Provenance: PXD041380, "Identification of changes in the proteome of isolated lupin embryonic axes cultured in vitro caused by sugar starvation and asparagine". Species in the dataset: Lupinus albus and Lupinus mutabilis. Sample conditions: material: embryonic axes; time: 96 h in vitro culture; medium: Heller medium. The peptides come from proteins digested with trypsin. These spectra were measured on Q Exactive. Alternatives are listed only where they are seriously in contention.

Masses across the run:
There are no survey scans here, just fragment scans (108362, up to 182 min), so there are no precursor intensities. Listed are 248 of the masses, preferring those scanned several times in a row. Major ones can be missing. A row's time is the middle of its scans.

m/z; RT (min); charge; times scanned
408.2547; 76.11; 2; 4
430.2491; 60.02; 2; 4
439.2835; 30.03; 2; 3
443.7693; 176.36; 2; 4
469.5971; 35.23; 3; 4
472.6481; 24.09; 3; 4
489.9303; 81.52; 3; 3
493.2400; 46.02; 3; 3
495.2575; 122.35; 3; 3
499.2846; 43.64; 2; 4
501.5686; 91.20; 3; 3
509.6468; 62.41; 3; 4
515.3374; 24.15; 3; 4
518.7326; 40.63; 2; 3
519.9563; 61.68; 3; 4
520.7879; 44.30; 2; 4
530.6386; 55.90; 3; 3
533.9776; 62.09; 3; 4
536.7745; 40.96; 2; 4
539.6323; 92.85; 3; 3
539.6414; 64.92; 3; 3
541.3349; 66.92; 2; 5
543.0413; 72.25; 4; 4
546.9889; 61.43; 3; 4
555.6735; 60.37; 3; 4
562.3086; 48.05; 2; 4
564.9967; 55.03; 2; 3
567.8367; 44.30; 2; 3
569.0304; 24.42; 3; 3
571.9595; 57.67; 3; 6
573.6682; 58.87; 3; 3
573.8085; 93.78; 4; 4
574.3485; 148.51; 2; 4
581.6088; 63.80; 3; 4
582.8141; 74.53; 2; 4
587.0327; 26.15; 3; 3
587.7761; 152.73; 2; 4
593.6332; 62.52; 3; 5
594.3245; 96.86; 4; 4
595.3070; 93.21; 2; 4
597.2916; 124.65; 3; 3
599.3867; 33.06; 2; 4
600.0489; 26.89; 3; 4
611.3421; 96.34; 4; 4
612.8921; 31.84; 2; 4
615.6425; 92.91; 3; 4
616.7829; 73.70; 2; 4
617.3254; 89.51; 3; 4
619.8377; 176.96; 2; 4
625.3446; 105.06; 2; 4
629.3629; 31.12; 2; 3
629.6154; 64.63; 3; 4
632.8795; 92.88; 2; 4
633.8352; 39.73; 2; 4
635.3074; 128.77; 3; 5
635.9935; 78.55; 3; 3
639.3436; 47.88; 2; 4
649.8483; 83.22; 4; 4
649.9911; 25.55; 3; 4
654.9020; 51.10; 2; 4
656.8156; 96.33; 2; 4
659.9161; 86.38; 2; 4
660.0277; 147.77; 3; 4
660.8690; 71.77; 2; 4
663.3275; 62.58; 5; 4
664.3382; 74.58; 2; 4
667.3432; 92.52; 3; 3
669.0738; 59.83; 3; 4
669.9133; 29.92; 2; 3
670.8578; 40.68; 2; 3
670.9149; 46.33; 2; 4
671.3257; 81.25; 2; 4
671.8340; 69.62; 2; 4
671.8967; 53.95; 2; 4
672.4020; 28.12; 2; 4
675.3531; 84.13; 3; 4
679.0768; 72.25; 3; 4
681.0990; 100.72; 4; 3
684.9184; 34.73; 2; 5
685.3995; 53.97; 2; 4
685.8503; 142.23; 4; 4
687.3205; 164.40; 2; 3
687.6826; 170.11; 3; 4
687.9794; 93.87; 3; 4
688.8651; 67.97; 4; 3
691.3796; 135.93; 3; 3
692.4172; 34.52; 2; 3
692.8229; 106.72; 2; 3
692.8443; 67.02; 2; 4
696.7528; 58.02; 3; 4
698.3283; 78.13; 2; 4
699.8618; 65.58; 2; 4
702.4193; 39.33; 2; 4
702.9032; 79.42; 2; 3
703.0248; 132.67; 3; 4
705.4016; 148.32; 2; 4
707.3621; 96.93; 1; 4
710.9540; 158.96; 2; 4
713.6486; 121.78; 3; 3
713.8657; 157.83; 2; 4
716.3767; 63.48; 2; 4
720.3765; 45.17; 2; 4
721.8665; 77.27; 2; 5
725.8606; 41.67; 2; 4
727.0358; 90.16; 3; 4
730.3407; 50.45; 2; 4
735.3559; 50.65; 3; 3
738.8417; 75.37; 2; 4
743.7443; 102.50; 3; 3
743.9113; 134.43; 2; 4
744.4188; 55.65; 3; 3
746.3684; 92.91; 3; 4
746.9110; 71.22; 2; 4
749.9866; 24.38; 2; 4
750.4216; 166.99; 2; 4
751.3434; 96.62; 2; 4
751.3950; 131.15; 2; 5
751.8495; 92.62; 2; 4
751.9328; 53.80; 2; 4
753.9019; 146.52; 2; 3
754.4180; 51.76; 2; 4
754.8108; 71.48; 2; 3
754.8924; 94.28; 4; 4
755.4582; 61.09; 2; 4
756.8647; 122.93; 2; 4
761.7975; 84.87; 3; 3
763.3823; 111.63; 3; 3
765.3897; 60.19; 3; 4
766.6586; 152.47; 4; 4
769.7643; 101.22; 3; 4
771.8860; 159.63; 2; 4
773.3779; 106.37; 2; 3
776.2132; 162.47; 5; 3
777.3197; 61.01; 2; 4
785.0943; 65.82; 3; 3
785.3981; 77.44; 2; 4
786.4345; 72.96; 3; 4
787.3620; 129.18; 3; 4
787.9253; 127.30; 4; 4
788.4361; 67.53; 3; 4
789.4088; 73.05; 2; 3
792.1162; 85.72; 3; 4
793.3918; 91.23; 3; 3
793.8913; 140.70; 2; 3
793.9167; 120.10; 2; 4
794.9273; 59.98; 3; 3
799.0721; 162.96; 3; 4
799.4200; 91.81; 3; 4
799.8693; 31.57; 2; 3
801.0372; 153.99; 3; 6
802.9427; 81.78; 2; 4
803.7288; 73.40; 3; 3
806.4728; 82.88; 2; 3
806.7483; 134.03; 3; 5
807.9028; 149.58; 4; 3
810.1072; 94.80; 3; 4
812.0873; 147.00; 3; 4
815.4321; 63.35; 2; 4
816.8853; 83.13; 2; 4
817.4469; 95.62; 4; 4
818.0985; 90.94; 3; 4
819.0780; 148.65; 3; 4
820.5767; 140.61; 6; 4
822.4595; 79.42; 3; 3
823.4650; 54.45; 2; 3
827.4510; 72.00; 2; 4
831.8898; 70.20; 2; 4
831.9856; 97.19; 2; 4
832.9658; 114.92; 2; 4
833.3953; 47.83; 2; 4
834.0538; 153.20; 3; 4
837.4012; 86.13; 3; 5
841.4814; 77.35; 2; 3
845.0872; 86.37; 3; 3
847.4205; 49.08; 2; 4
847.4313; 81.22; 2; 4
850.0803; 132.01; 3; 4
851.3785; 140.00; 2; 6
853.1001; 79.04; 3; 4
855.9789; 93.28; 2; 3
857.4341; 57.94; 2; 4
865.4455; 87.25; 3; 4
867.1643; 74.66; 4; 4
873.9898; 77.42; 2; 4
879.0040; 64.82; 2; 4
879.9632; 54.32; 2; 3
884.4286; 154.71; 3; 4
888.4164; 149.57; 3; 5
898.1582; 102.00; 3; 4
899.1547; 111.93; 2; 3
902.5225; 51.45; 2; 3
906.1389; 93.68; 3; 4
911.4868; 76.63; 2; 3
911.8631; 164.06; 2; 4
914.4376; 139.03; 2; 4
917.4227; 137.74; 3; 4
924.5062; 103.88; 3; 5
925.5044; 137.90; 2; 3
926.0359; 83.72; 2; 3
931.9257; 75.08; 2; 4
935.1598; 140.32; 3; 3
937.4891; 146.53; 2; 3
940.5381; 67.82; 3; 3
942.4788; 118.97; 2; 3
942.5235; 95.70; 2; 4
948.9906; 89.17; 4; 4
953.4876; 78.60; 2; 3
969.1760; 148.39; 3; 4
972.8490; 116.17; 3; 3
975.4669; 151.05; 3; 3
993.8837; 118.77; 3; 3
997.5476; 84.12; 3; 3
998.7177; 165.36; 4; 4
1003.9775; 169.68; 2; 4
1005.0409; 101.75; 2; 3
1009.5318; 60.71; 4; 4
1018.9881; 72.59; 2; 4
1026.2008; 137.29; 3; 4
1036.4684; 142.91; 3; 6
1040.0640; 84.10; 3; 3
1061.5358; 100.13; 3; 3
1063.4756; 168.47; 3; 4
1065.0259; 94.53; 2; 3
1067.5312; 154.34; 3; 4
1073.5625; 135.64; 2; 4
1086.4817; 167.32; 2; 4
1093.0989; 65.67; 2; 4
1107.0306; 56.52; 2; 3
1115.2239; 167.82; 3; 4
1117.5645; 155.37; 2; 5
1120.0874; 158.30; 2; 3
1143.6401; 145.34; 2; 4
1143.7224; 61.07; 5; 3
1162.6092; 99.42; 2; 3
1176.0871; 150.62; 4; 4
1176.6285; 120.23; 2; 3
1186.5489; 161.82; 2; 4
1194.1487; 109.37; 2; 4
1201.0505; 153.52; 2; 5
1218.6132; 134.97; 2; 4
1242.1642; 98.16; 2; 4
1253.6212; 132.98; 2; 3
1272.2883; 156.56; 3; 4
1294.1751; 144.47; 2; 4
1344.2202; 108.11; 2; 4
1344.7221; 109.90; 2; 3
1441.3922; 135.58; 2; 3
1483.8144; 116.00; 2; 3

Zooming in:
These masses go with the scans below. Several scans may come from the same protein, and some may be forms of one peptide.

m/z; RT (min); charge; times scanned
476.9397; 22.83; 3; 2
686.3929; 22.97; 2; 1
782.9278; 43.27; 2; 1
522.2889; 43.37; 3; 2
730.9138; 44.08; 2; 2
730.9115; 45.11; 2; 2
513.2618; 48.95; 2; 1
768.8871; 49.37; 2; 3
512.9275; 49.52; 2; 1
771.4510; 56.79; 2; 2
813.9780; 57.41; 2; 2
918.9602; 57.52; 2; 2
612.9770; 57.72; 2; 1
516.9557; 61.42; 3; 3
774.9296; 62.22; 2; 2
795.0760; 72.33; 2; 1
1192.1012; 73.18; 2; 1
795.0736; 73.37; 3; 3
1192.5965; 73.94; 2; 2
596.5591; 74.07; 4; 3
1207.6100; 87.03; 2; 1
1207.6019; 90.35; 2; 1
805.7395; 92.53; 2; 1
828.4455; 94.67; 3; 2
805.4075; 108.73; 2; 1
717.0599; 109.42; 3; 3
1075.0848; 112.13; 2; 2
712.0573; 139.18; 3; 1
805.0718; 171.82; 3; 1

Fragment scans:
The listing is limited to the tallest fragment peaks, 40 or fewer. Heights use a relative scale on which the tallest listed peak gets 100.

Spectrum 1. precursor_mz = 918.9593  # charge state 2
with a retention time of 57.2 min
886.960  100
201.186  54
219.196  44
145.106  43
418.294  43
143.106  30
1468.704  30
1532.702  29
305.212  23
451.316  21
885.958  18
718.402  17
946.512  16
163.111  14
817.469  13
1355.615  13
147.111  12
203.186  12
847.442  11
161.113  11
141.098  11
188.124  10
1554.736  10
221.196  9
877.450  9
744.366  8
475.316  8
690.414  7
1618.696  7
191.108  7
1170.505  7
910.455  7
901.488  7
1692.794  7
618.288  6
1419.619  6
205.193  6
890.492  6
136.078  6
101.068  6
Assigned peaks:
451.316  y1
744.366  y4
1419.619  y10
418.294  b1
475.316  b2
718.402  b4
817.469  b5
946.512  b6
1355.615  y10-CH4SO
886.960  parent-CH4SO(2+)
305.212  cleaved tag
Proposed peptide: [+304.2054]-LGNEVEM[+15.9949]SGC[+45.9877]K[+304.2054]
How sure: 99%

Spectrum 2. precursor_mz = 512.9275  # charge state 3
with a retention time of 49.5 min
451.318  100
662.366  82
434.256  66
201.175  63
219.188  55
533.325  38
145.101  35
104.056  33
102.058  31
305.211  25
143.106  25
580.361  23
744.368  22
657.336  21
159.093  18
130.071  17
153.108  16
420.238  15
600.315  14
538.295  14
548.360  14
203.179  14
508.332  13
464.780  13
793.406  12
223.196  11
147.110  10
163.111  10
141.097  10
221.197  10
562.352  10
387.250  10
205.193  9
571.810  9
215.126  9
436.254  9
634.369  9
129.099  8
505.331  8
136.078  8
Assigned peaks:
451.318  y1
600.315  y2
657.336  y3
744.368  y4
434.256  b1
533.325  b2
662.366  b3
793.406  b4
505.331  a2
634.369  a3
305.211  cleaved tag
Proposed peptide: [+304.2054]-EVEMSGC[+45.9877]K[+304.2054]
How sure: 99%

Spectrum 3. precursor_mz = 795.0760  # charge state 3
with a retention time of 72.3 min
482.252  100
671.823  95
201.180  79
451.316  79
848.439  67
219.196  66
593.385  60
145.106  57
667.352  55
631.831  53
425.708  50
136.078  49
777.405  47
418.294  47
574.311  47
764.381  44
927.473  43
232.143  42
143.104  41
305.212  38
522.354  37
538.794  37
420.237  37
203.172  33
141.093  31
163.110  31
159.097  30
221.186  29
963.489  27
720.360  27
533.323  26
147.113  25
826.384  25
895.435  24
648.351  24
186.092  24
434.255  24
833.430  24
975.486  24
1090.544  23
Assigned peaks:
451.316  y1
522.354  y2
593.385  y3
418.294  b1
1090.544  b6
671.823  b8(2+)
136.078  imm. Y
305.212  cleaved tag
Proposed peptide: [+304.2054]-LWEQDNHDLGYDAAK[+304.2054]
How sure: 90%

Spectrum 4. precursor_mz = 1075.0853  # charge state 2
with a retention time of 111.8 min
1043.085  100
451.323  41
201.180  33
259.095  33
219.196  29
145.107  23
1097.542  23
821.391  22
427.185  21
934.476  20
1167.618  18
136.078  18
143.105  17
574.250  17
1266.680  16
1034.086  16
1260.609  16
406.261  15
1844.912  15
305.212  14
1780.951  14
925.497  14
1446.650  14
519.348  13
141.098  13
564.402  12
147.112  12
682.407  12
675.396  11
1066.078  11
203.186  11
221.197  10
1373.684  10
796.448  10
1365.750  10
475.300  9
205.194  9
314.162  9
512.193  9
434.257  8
Assigned peaks:
451.323  y1
406.261  b1
519.348  b2
682.407  b3
796.448  b4
925.497  b5
1167.618  b7
1266.680  b8
1365.750  b9
1043.085  parent-CH4SO(2+)
1066.078  parent-H2O(2+)
136.078  imm. Y
305.212  cleaved tag
Proposed peptide: [+304.2054]-TLYNELEVVEGM[+15.9949]K[+304.2054]
How sure: 99%

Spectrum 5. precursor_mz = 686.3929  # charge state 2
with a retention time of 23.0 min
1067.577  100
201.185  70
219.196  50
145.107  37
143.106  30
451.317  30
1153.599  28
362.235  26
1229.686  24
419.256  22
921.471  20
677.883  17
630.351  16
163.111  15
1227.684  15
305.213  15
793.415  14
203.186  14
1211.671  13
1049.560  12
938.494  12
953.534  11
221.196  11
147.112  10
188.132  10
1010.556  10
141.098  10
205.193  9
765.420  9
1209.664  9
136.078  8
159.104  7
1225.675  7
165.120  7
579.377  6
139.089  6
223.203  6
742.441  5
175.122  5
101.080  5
Assigned peaks:
451.317  y1
579.377  y2
742.441  y3
953.534  y5
1010.556  y6
362.235  b1
419.256  b2
630.351  b4
793.415  b5
921.471  b6
765.420  a5
677.883  parent-NH3(2+)
136.078  imm. Y
305.213  cleaved tag
Proposed peptide: [+304.2054]-GGPNYQK[+304.2054]
How sure: 99%

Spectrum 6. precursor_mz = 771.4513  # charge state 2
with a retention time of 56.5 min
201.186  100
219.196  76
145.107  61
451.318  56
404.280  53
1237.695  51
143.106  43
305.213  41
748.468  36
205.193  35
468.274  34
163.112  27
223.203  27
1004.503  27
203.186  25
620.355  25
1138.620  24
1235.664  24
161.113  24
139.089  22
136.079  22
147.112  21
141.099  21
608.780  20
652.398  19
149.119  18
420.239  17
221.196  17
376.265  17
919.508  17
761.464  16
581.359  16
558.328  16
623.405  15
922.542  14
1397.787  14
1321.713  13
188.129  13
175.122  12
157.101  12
Assigned peaks:
451.318  y1
623.405  y3
922.542  y6
1138.620  y8
404.280  b1
620.355  b3
919.508  b6
305.213  cleaved tag
Proposed peptide: [+304.2054]-VTDALN[+0.9840]ATK[+304.2054]
How sure: 95%

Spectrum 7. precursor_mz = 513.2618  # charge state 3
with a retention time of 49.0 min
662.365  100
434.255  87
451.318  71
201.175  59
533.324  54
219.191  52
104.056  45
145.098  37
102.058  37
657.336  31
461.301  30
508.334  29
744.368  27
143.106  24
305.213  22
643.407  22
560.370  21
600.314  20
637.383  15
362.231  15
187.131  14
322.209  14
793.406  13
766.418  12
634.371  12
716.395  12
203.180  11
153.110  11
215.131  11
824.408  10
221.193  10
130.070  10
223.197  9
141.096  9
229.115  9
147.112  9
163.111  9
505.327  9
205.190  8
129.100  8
Assigned peaks:
451.318  y1
600.314  y2
657.336  y3
744.368  y4
434.255  b1
533.324  b2
662.365  b3
793.406  b4
505.327  a2
634.371  a3
305.213  cleaved tag
Proposed peptide: [+304.2054]-EVEMSGC[+45.9877]K[+304.2054] via the M+1 peak
How sure: 99%

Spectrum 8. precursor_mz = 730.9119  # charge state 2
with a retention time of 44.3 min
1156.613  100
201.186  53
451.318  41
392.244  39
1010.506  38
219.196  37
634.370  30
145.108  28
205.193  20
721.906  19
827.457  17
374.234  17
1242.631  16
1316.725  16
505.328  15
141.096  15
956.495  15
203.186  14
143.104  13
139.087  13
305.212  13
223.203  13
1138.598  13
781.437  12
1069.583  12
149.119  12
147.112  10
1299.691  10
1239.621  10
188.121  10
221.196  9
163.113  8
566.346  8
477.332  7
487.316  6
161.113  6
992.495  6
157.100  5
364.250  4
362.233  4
Assigned peaks:
451.318  y1
566.346  y2
827.457  y4
956.495  y5
1069.583  y6
392.244  b1
505.328  b2
634.370  b3
781.437  b4
1010.506  b6
487.316  b2-H2O
992.495  b6-H2O
364.250  a1
477.332  a2
721.906  parent-H2O(2+)
305.212  cleaved tag
Proposed peptide: [+304.2054]-SIEFNDK[+304.2054]
How sure: 99%

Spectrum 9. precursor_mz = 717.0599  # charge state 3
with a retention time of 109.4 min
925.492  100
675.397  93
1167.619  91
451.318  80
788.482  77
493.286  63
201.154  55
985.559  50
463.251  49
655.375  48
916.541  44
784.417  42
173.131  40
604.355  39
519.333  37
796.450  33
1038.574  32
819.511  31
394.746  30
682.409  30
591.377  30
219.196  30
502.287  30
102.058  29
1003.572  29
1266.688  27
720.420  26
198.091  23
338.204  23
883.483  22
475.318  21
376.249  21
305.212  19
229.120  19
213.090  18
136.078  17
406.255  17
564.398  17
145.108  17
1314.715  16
The same neutral mass as scan 4, at another charge, but 2 min earlier. Shared peaks include scan 4's b1, b3, b4, b5, b7, b8 and y1.
Assigned peaks:
451.318  y1
655.375  y3
784.417  y4
883.483  y5
406.255  b1
682.409  b3
796.450  b4
925.492  b5
1038.574  b6
1167.619  b7
1266.688  b8
591.377  y3-CH4SO
720.420  y4-CH4SO
305.212  cleaved tag
Proposed peptide: [+304.2054]-TLYNELEVVEGM[+15.9949]K[+304.2054]
How sure: 99%

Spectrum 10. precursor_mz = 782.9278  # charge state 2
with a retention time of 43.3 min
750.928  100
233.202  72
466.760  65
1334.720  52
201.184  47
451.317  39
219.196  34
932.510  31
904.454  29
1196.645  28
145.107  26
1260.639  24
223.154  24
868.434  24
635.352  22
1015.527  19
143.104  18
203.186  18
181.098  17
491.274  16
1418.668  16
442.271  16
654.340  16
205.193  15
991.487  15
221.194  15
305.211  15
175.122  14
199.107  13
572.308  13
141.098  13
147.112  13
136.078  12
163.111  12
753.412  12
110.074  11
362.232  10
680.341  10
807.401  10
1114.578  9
Assigned peaks:
451.317  y1
362.232  b1
491.274  b2
654.340  b3
753.412  b4
868.434  b5
750.928  parent-CH4SO(2+)
136.078  imm. Y
305.211  cleaved tag
Proposed peptide: [+304.2054]-GEYVDM[+15.9949]VK[+304.2054]
How sure: 90%

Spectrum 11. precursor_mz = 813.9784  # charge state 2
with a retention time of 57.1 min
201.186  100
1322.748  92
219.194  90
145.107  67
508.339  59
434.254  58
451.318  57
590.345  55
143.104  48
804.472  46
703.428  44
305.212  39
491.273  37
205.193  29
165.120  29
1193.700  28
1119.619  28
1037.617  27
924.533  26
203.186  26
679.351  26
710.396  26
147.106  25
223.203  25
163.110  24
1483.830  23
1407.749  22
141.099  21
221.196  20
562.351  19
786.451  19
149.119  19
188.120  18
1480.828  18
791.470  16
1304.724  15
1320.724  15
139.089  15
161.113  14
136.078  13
Assigned peaks:
451.318  y1
508.339  y2
710.396  y4
924.533  y6
1037.617  y7
1193.700  y9
434.254  b1
491.273  b2
590.345  b3
703.428  b4
804.472  b5
1119.619  b8
562.351  a3
305.212  cleaved tag
Proposed peptide: [+304.2054]-EGVITISDGK[+304.2054]
How sure: 99%

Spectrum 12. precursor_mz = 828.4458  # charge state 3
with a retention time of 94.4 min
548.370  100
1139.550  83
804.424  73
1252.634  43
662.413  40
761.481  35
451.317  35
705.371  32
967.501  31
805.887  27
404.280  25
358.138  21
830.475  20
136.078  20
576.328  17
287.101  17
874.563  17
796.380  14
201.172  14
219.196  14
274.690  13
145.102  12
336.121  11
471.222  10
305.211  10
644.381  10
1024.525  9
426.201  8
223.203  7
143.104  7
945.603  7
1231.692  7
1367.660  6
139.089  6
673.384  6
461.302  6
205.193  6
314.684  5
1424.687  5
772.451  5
Assigned peaks: nothing assigned
Proposed peptide: none found

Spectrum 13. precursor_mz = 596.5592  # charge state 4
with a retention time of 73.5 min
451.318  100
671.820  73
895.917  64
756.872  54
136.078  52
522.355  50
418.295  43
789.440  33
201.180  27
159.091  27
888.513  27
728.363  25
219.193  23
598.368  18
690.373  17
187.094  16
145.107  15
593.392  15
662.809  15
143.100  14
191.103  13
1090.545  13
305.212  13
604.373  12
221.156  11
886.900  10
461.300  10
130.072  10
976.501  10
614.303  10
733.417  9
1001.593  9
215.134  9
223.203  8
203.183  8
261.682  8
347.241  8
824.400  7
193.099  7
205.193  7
Same neutral mass as scan 3, at another charge. Shared peaks include scan 3's b1, b6, b8(2+), y1, y2 and y3.
Assigned peaks:
451.318  y1
522.355  y2
261.682  y2(2+)
593.392  y3
418.295  b1
604.373  b2
733.417  b3
976.501  b5
1090.545  b6
614.303  b7(2+)
671.820  b8(2+)
728.363  b9(2+)
756.872  b10(2+)
895.917  b12(2+)
662.809  b8-H2O(2+)
159.091  imm. W
305.212  cleaved tag
Proposed peptide: [+304.2054]-LWEQDNHDLGYDAAK[+304.2054]
How sure: 99%

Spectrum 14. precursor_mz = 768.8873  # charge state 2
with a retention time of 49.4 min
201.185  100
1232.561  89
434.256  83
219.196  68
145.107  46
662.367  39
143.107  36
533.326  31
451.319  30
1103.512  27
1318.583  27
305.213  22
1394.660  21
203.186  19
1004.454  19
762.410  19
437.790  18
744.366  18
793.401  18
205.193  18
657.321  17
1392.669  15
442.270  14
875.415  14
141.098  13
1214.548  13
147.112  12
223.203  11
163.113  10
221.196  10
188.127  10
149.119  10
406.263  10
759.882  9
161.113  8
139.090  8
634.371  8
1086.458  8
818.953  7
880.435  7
The same neutral mass as scan 2, in a different charge state and at about the same time. The peaks in common include that scan's b1, b2, b3, b4, y1 and y4.
Assigned peaks:
451.319  y1
744.366  y4
875.415  y5
1004.454  y6
1103.512  y7
434.256  b1
533.326  b2
662.367  b3
793.401  b4
880.435  b5
1086.458  b7
406.263  a1
634.371  a3
759.882  parent-H2O(2+)
305.213  cleaved tag
Proposed peptide: [+304.2054]-EVEMSGC[+45.9877]K[+304.2054]
How sure: 99%

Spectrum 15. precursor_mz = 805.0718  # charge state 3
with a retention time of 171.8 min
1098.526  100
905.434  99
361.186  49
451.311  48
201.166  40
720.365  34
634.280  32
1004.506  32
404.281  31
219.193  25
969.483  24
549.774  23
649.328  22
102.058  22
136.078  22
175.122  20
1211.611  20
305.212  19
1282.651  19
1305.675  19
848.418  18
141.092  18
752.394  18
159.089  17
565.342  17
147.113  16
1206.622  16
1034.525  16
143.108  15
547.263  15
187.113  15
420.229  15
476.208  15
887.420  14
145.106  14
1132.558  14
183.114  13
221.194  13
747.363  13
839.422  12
Assigned peaks:
175.122  y1
361.186  y3
565.342  b2
969.483  b6
1098.526  b7
1211.611  b8
1282.651  b9
887.420  y9-NH3
1034.525  b7-CH4SO
305.212  cleaved tag
Proposed peptide: [+304.2054]-M[+15.9949]ISTSEEIAQVGTISANGER
How sure: 60%

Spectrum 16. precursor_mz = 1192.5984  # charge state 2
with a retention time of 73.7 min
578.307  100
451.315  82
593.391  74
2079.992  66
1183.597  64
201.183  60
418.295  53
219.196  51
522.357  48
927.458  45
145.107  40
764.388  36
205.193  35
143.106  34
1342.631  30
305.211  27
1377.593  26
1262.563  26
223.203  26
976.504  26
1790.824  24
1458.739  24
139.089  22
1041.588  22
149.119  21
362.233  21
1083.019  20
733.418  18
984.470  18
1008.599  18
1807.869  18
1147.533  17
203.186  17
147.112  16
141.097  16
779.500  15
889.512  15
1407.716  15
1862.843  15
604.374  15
Assigned peaks:
451.315  y1
522.357  y2
593.391  y3
1041.588  y7
1407.716  y10
418.295  b1
604.374  b2
733.418  b3
976.504  b5
1342.631  b8
1790.824  b12
1183.597  parent-NH3(2+)
305.211  cleaved tag
Proposed peptide: [+304.2054]-LWEQDNHDLGYDAAK[+304.2054] via the M+1 peak
How sure: 90%

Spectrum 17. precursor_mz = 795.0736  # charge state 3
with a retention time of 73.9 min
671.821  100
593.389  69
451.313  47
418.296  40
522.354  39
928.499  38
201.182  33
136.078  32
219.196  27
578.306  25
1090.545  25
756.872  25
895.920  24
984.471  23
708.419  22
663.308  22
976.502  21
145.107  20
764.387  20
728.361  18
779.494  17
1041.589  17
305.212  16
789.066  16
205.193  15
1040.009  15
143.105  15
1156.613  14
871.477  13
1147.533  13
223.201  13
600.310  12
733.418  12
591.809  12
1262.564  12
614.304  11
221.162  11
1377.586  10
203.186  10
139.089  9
Same precursor as scan 3, but 2 min later. Shared peaks include scan 3's b1, b6, b8(2+), y1, y2 and y3.
Assigned peaks:
451.313  y1
522.354  y2
593.389  y3
708.419  y4
871.477  y5
928.499  y6
1041.589  y7
1156.613  y8
418.296  b1
733.418  b3
976.502  b5
1090.545  b6
614.304  b7(2+)
671.821  b8(2+)
728.361  b9(2+)
756.872  b10(2+)
895.920  b12(2+)
663.308  b8-NH3(2+)
789.066  parent-H2O(3+)
305.212  cleaved tag
Proposed peptide: [+304.2054]-LWEQDNHDLGYDAAK[+304.2054]
How sure: 99%

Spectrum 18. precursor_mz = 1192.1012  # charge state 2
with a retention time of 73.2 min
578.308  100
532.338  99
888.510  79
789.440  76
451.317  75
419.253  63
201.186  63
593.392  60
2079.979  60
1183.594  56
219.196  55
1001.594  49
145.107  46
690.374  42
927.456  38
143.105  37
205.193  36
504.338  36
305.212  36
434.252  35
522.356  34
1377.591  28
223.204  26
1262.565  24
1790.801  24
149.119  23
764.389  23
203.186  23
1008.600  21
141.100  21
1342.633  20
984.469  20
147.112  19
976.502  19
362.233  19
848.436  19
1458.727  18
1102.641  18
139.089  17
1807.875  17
The same neutral mass as scan 17, at another charge. The peaks in common include that scan's b5, y1, y2 and y3.
Assigned peaks:
451.317  y1
522.356  y2
593.392  y3
976.502  b5
1342.633  b8
1183.594  parent-NH3(2+)
305.212  cleaved tag
Proposed peptide: [+304.2054]-LWEQDNHDLGYDAAK[+304.2054]
How sure: 90%

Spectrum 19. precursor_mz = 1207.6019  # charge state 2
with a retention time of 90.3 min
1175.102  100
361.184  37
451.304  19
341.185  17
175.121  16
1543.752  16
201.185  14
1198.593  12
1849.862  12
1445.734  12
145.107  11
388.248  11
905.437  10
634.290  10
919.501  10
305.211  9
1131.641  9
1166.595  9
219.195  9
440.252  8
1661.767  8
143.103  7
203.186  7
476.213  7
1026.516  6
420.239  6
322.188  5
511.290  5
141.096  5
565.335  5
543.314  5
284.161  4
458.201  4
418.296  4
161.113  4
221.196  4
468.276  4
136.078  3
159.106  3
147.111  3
Assigned peaks:
175.121  y1
361.184  y3
476.213  y4
634.290  y6
905.437  y9
1445.734  y14
565.335  b2
458.201  y4-H2O
1198.593  parent-H2O(2+)
Proposed peptide: [+304.2054]-M[+15.9949]ISTSEEIAQVGTISAN[+0.9840]GER
How sure: 90%

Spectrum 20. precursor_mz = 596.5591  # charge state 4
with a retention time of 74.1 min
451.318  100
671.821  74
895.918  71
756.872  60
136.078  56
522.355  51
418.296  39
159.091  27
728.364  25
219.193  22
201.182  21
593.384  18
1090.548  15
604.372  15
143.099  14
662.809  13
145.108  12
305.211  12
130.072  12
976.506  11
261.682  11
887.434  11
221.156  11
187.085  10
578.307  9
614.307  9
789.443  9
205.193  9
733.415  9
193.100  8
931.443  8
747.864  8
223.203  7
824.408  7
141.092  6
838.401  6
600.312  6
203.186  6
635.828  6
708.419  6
Same precursor as scan 13. The peaks in common include that scan's b7(2+), b8(2+), b9(2+), b10(2+), b12(2+), y1, y2 and y2(2+).
Assigned peaks:
451.318  y1
522.355  y2
261.682  y2(2+)
708.419  y4
418.296  b1
604.372  b2
733.415  b3
976.506  b5
1090.548  b6
614.307  b7(2+)
671.821  b8(2+)
728.364  b9(2+)
756.872  b10(2+)
838.401  b11(2+)
895.918  b12(2+)
931.443  b13(2+)
662.809  b8-H2O(2+)
747.864  b10-H2O(2+)
136.078  imm. Y
159.091  imm. W
305.211  cleaved tag
Proposed peptide: [+304.2054]-LWEQDNHDLGYDAAK[+304.2054]
How sure: 99%

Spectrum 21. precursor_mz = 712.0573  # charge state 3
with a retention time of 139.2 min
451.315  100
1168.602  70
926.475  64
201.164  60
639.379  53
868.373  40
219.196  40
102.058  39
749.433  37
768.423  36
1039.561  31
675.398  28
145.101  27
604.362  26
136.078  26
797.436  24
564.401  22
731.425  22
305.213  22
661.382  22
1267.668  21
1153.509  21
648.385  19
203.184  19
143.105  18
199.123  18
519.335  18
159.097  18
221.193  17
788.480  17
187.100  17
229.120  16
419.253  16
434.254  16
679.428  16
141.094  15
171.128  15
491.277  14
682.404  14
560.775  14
Assigned peaks:
451.315  y1
639.379  y3
768.423  y4
434.254  y5(2+)
519.335  b2
682.404  b3
797.436  b4
926.475  b5
1039.561  b6
1168.602  b7
1267.668  b8
229.120  int EV
136.078  imm. Y
305.213  cleaved tag
Proposed peptide: [+304.2054]-TLYN[+0.9840]ELEVVEGMK[+304.2054]
How sure: 99%

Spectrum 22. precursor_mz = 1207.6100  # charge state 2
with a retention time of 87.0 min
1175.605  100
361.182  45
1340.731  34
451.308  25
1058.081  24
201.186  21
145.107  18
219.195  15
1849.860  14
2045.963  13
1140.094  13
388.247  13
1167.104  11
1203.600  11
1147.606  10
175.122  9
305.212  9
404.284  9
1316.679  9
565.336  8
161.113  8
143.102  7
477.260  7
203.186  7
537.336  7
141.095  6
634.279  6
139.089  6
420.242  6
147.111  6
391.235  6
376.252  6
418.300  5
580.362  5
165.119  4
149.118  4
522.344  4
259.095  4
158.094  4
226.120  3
The same precursor as scan 19, but 3 min earlier. Recurring here: scan 19's b2, y1, y3 and y6.
Assigned peaks:
175.122  y1
361.182  y3
634.279  y6
1203.600  y12
1316.679  y13
1849.860  y18
565.336  b2
158.094  y1-NH3
1147.606  b8-CH4SO
537.336  a2
1175.605  parent-CH4SO(2+)
305.212  cleaved tag
Proposed peptide: [+304.2054]-M[+15.9949]ISTSEEIAQVGTISAN[+0.9840]GER
How sure: 85%

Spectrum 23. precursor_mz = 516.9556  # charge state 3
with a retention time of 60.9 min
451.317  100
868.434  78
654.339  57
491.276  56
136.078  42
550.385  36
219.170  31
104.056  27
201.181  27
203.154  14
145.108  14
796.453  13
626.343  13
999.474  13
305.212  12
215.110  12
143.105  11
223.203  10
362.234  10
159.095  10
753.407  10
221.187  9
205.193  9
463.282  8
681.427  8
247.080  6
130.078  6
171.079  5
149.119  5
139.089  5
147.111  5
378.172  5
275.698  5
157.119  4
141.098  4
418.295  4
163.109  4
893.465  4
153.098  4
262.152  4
Relative to scan 10, this peptide measures about 16.00 Da lighter. The peaks in common include that scan's b1, b2, b3, b4, b5 and y1.
Assigned peaks:
451.317  y1
550.385  y2
275.698  y2(2+)
681.427  y3
796.453  y4
362.234  b1
491.276  b2
654.339  b3
753.407  b4
868.434  b5
999.474  b6
463.282  a2
626.343  a3
305.212  cleaved tag
Proposed peptide: [+304.2054]-GEYVDMVK[+304.2054]
How sure: 99%

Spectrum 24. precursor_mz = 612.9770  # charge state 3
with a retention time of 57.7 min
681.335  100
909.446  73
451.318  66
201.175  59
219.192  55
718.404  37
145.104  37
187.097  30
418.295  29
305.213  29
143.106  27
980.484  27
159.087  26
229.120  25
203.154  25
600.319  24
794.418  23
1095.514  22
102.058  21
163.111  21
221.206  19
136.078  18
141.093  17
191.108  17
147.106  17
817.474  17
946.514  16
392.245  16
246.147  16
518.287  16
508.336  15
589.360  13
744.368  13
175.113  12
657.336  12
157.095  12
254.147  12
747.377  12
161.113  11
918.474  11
Same neutral mass as scan 1, in a different charge state. The peaks in common include that scan's b1, b4, b5, b6, y1 and y4.
Assigned peaks:
451.318  y1
600.319  y2
657.336  y3
744.368  y4
418.295  b1
589.360  b3
718.404  b4
817.474  b5
946.514  b6
305.213  cleaved tag
Proposed peptide: [+304.2054]-LGNEVEM[+15.9949]SGC[+45.9877]K[+304.2054]
How sure: 99%

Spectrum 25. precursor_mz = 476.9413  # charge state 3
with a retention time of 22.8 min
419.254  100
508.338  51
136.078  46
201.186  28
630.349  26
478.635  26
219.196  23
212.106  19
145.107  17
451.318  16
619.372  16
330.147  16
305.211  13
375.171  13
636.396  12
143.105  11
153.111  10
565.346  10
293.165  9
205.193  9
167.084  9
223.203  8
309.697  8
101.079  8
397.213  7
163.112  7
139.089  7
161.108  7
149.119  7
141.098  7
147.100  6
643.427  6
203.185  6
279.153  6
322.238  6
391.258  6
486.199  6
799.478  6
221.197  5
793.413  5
Compared with scan 5, the neutral mass is about 57.03 Da heavier. Recurring here: scan 5's b2, b4 and b5. Shifted by that mass: scan 5's y1 to 508.338 (y2 here), y2 to 636.396 (y3 here).
Assigned peaks:
508.338  y2
636.396  y3
419.254  b2
630.349  b4
793.413  b5
619.372  y3-NH3
391.258  a2
305.211  cleaved tag
Proposed peptide: [+304.2054]-GGPNYQK[+304.2054]G
How sure: 98%

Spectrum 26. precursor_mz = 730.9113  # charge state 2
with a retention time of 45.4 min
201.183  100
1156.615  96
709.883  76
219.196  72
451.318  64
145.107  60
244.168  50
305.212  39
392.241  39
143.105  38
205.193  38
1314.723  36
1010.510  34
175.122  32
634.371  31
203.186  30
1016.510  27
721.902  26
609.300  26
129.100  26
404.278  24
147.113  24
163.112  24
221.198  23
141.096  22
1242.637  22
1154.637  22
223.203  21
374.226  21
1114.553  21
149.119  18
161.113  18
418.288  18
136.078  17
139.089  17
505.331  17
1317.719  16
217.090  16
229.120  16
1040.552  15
Same precursor as scan 8. Shared peaks include scan 8's b1, b2, b3, b6 and y1.
Assigned peaks:
451.318  y1
392.241  b1
505.331  b2
634.371  b3
1010.510  b6
721.902  parent-H2O(2+)
305.212  cleaved tag
Proposed peptide: [+304.2054]-SIEFNDK[+304.2054]
How sure: 98%

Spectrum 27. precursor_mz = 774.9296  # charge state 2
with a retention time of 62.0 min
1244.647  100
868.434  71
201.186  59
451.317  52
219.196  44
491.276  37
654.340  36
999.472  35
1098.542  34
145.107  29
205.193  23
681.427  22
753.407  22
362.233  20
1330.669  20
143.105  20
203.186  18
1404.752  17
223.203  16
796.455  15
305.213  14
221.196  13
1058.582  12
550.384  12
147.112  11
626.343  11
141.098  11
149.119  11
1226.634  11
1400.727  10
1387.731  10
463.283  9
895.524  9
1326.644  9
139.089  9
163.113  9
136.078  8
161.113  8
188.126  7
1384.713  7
Same neutral mass as scan 23, at another charge. Shared peaks include scan 23's b3, b4, b5, b6, y1, y2, y3 and y4.
Assigned peaks:
451.317  y1
550.384  y2
681.427  y3
796.455  y4
895.524  y5
1058.582  y6
362.233  b1
491.276  b2
654.340  b3
753.407  b4
868.434  b5
999.472  b6
1098.542  b7
463.283  a2
626.343  a3
305.213  cleaved tag
Proposed peptide: [+304.2054]-GEYVDMVK[+304.2054]
How sure: 99%

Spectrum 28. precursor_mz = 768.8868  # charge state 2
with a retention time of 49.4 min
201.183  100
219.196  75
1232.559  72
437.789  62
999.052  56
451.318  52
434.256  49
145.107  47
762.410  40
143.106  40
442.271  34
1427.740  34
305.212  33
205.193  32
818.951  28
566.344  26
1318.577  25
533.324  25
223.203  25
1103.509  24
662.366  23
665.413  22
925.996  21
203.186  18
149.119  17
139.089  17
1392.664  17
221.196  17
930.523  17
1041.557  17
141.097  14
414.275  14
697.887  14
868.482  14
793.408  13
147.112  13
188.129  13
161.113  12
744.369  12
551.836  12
The same precursor as scan 14 and at about the same time. Recurring here: that scan's b1, b2, b3, b4, y1 and y4.
Assigned peaks:
451.318  y1
744.369  y4
434.256  b1
533.324  b2
662.366  b3
793.408  b4
305.212  cleaved tag
Proposed peptide: [+304.2054]-EVEMSGC[+45.9877]K[+304.2054]
How sure: 99%

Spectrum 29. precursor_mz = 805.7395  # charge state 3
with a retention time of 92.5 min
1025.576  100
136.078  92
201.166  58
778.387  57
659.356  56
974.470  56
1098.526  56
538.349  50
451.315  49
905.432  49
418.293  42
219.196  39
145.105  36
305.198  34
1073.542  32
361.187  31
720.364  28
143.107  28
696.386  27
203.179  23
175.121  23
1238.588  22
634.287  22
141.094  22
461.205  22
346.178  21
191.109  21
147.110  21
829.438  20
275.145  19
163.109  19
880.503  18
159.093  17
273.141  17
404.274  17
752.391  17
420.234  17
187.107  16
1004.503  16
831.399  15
Assigned peaks:
175.121  y1
361.187  y3
634.287  y6
905.432  y9
1004.503  y10
831.399  y16(2+)
1098.526  b7
Proposed peptide: [+304.2054]-M[+15.9949]ISTSEEIAQVGTISAN[+0.9840]GER via the M+1 peak
How sure: 70%

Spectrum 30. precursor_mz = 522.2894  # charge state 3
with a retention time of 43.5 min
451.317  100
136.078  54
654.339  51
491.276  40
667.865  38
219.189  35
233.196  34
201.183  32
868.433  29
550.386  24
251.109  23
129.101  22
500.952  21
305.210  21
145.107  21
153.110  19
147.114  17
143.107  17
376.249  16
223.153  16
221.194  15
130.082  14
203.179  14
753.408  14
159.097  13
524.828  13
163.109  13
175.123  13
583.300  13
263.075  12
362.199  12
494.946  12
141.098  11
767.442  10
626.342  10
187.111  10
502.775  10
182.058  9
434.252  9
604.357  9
The same neutral mass as scan 10, at another charge and at about the same time. Shared peaks include that scan's b2, b3, b4, b5 and y1.
Assigned peaks:
451.317  y1
550.386  y2
491.276  b2
654.339  b3
753.408  b4
868.433  b5
626.342  a3
500.952  parent-CH4SO(3+)
305.210  cleaved tag
Proposed peptide: [+304.2054]-GEYVDM[+15.9949]VK[+304.2054]
How sure: 99%

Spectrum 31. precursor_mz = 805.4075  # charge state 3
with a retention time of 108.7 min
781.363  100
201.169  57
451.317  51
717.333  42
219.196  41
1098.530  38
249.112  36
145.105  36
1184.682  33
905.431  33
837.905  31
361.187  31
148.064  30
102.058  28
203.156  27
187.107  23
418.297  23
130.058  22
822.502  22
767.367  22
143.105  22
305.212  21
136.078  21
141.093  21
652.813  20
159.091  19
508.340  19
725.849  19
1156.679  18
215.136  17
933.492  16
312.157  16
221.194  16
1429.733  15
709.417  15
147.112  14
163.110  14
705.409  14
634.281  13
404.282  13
Same neutral mass as scan 19, in a different charge state, but 18 min later. Recurring here: scan 19's y3, y6 and y9.
Assigned peaks:
361.187  y3
634.281  y6
905.431  y9
1098.530  b7
305.212  cleaved tag
Proposed peptide: [+304.2054]-M[+15.9949]ISTSEEIAQVGTISAN[+0.9840]GER
How sure: 55%

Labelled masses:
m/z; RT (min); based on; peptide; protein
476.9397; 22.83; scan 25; [+304.2054]-GGPNYQK[+304.2054]G; aclb
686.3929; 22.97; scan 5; [+304.2054]-GGPNYQK[+304.2054]; aclb
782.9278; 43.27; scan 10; [+304.2054]-GEYVDM[+15.9949]VK[+304.2054]; Putative chaperonin Cpn60/TCP-1 family, groEL-like apical domain, groEL-like equatorial (A0A6A5NAW1)
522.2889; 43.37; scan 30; [+304.2054]-GEYVDM[+15.9949]VK[+304.2054]; Putative chaperonin Cpn60/TCP-1 family, groEL-like apical domain, groEL-like equatorial (A0A6A5NAW1)
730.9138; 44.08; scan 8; [+304.2054]-SIEFNDK[+304.2054]; Putative chaperonin Cpn60/TCP-1 family, groEL-like apical domain, groEL-like equatorial (A0A6A5NAW1)
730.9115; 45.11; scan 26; [+304.2054]-SIEFNDK[+304.2054]; Putative chaperonin Cpn60/TCP-1 family, groEL-like apical domain, groEL-like equatorial (A0A6A5NAW1)
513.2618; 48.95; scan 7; [+304.2054]-EVEMSGC[+45.9877]K[+304.2054] via the M+1 peak; aclb
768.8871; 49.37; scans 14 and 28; [+304.2054]-EVEMSGC[+45.9877]K[+304.2054]; aclb
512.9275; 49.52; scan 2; [+304.2054]-EVEMSGC[+45.9877]K[+304.2054]; aclb
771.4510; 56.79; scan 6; [+304.2054]-VTDALN[+0.9840]ATK[+304.2054]; Putative chaperonin Cpn60/TCP-1 family, groEL-like apical domain, groEL-like equatorial (A0A6A5NAW1)
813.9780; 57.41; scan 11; [+304.2054]-EGVITISDGK[+304.2054]; a variant or close relative of Putative chaperonin Cpn60/TCP-1 family, groEL-like apical domain, groEL-like equatorial (A0A6A5NAW1)
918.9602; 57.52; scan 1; [+304.2054]-LGNEVEM[+15.9949]SGC[+45.9877]K[+304.2054]; aclb
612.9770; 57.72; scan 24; [+304.2054]-LGNEVEM[+15.9949]SGC[+45.9877]K[+304.2054]; aclb
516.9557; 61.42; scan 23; [+304.2054]-GEYVDMVK[+304.2054]; Putative chaperonin Cpn60/TCP-1 family, groEL-like apical domain, groEL-like equatorial (A0A6A5NAW1)
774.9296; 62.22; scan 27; [+304.2054]-GEYVDMVK[+304.2054]; Putative chaperonin Cpn60/TCP-1 family, groEL-like apical domain, groEL-like equatorial (A0A6A5NAW1)
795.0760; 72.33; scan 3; [+304.2054]-LWEQDNHDLGYDAAK[+304.2054]; a variant or close relative of Putative chaperonin Cpn60/TCP-1 family, groEL-like apical domain, groEL-like equatorial (A0A6A5NAW1)
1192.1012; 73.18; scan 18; [+304.2054]-LWEQDNHDLGYDAAK[+304.2054]; a variant or close relative of Putative chaperonin Cpn60/TCP-1 family, groEL-like apical domain, groEL-like equatorial (A0A6A5NAW1)
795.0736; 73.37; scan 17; [+304.2054]-LWEQDNHDLGYDAAK[+304.2054]; a variant or close relative of Putative chaperonin Cpn60/TCP-1 family, groEL-like apical domain, groEL-like equatorial (A0A6A5NAW1)
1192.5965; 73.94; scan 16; [+304.2054]-LWEQDNHDLGYDAAK[+304.2054] via the M+1 peak; a variant or close relative of Putative chaperonin Cpn60/TCP-1 family, groEL-like apical domain, groEL-like equatorial (A0A6A5NAW1)
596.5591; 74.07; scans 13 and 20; [+304.2054]-LWEQDNHDLGYDAAK[+304.2054]; a variant or close relative of Putative chaperonin Cpn60/TCP-1 family, groEL-like apical domain, groEL-like equatorial (A0A6A5NAW1)
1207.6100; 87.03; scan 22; [+304.2054]-M[+15.9949]ISTSEEIAQVGTISAN[+0.9840]GER; Putative chaperonin Cpn60/TCP-1 family, groEL-like apical domain, groEL-like equatorial (A0A6A5NAW1)
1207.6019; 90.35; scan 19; [+304.2054]-M[+15.9949]ISTSEEIAQVGTISAN[+0.9840]GER; Putative chaperonin Cpn60/TCP-1 family, groEL-like apical domain, groEL-like equatorial (A0A6A5NAW1)
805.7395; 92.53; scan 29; [+304.2054]-M[+15.9949]ISTSEEIAQVGTISAN[+0.9840]GER via the M+1 peak (uncertain); Putative chaperonin Cpn60/TCP-1 family, groEL-like apical domain, groEL-like equatorial (A0A6A5NAW1), if the peptide is right
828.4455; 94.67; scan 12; unknown; -
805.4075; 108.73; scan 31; [+304.2054]-M[+15.9949]ISTSEEIAQVGTISAN[+0.9840]GER (uncertain); Putative chaperonin Cpn60/TCP-1 family, groEL-like apical domain, groEL-like equatorial (A0A6A5NAW1), if the peptide is right
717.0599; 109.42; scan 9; [+304.2054]-TLYNELEVVEGM[+15.9949]K[+304.2054]; Putative chaperonin Cpn60/TCP-1 family, groEL-like apical domain, groEL-like equatorial (A0A6A5NAW1)
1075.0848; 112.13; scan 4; [+304.2054]-TLYNELEVVEGM[+15.9949]K[+304.2054]; Putative chaperonin Cpn60/TCP-1 family, groEL-like apical domain, groEL-like equatorial (A0A6A5NAW1)
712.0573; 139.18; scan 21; [+304.2054]-TLYN[+0.9840]ELEVVEGMK[+304.2054]; Putative chaperonin Cpn60/TCP-1 family, groEL-like apical domain, groEL-like equatorial (A0A6A5NAW1)
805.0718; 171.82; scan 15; [+304.2054]-M[+15.9949]ISTSEEIAQVGTISANGER (uncertain); Putative chaperonin Cpn60/TCP-1 family, groEL-like apical domain, groEL-like equatorial (A0A6A5NAW1), if the peptide is right

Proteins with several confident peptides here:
- Scans 1, 2, 5, 7, 14, 24, 25 and 28: 4 peptides of ATP citrate synthase (aclb, Q93YH3, Lupinus albus). These scans cover residues 89-99 and 377-384 of its 423 residues.
- Scans 3, 4, 6, 8, 9, 10, 11, 13, 16, 17, 18, 19, 20, 21, 22, 23, 26, 27 and 30: 7 peptides of Putative chaperonin Cpn60/TCP-1 family, groEL-like apical domain, groEL-like equatorial (Lalb_Chr19g0128631, A0A6A5NAW1, Lupinus albus) or of its close relatives. Scans 15, 29 and 31 may belong here too.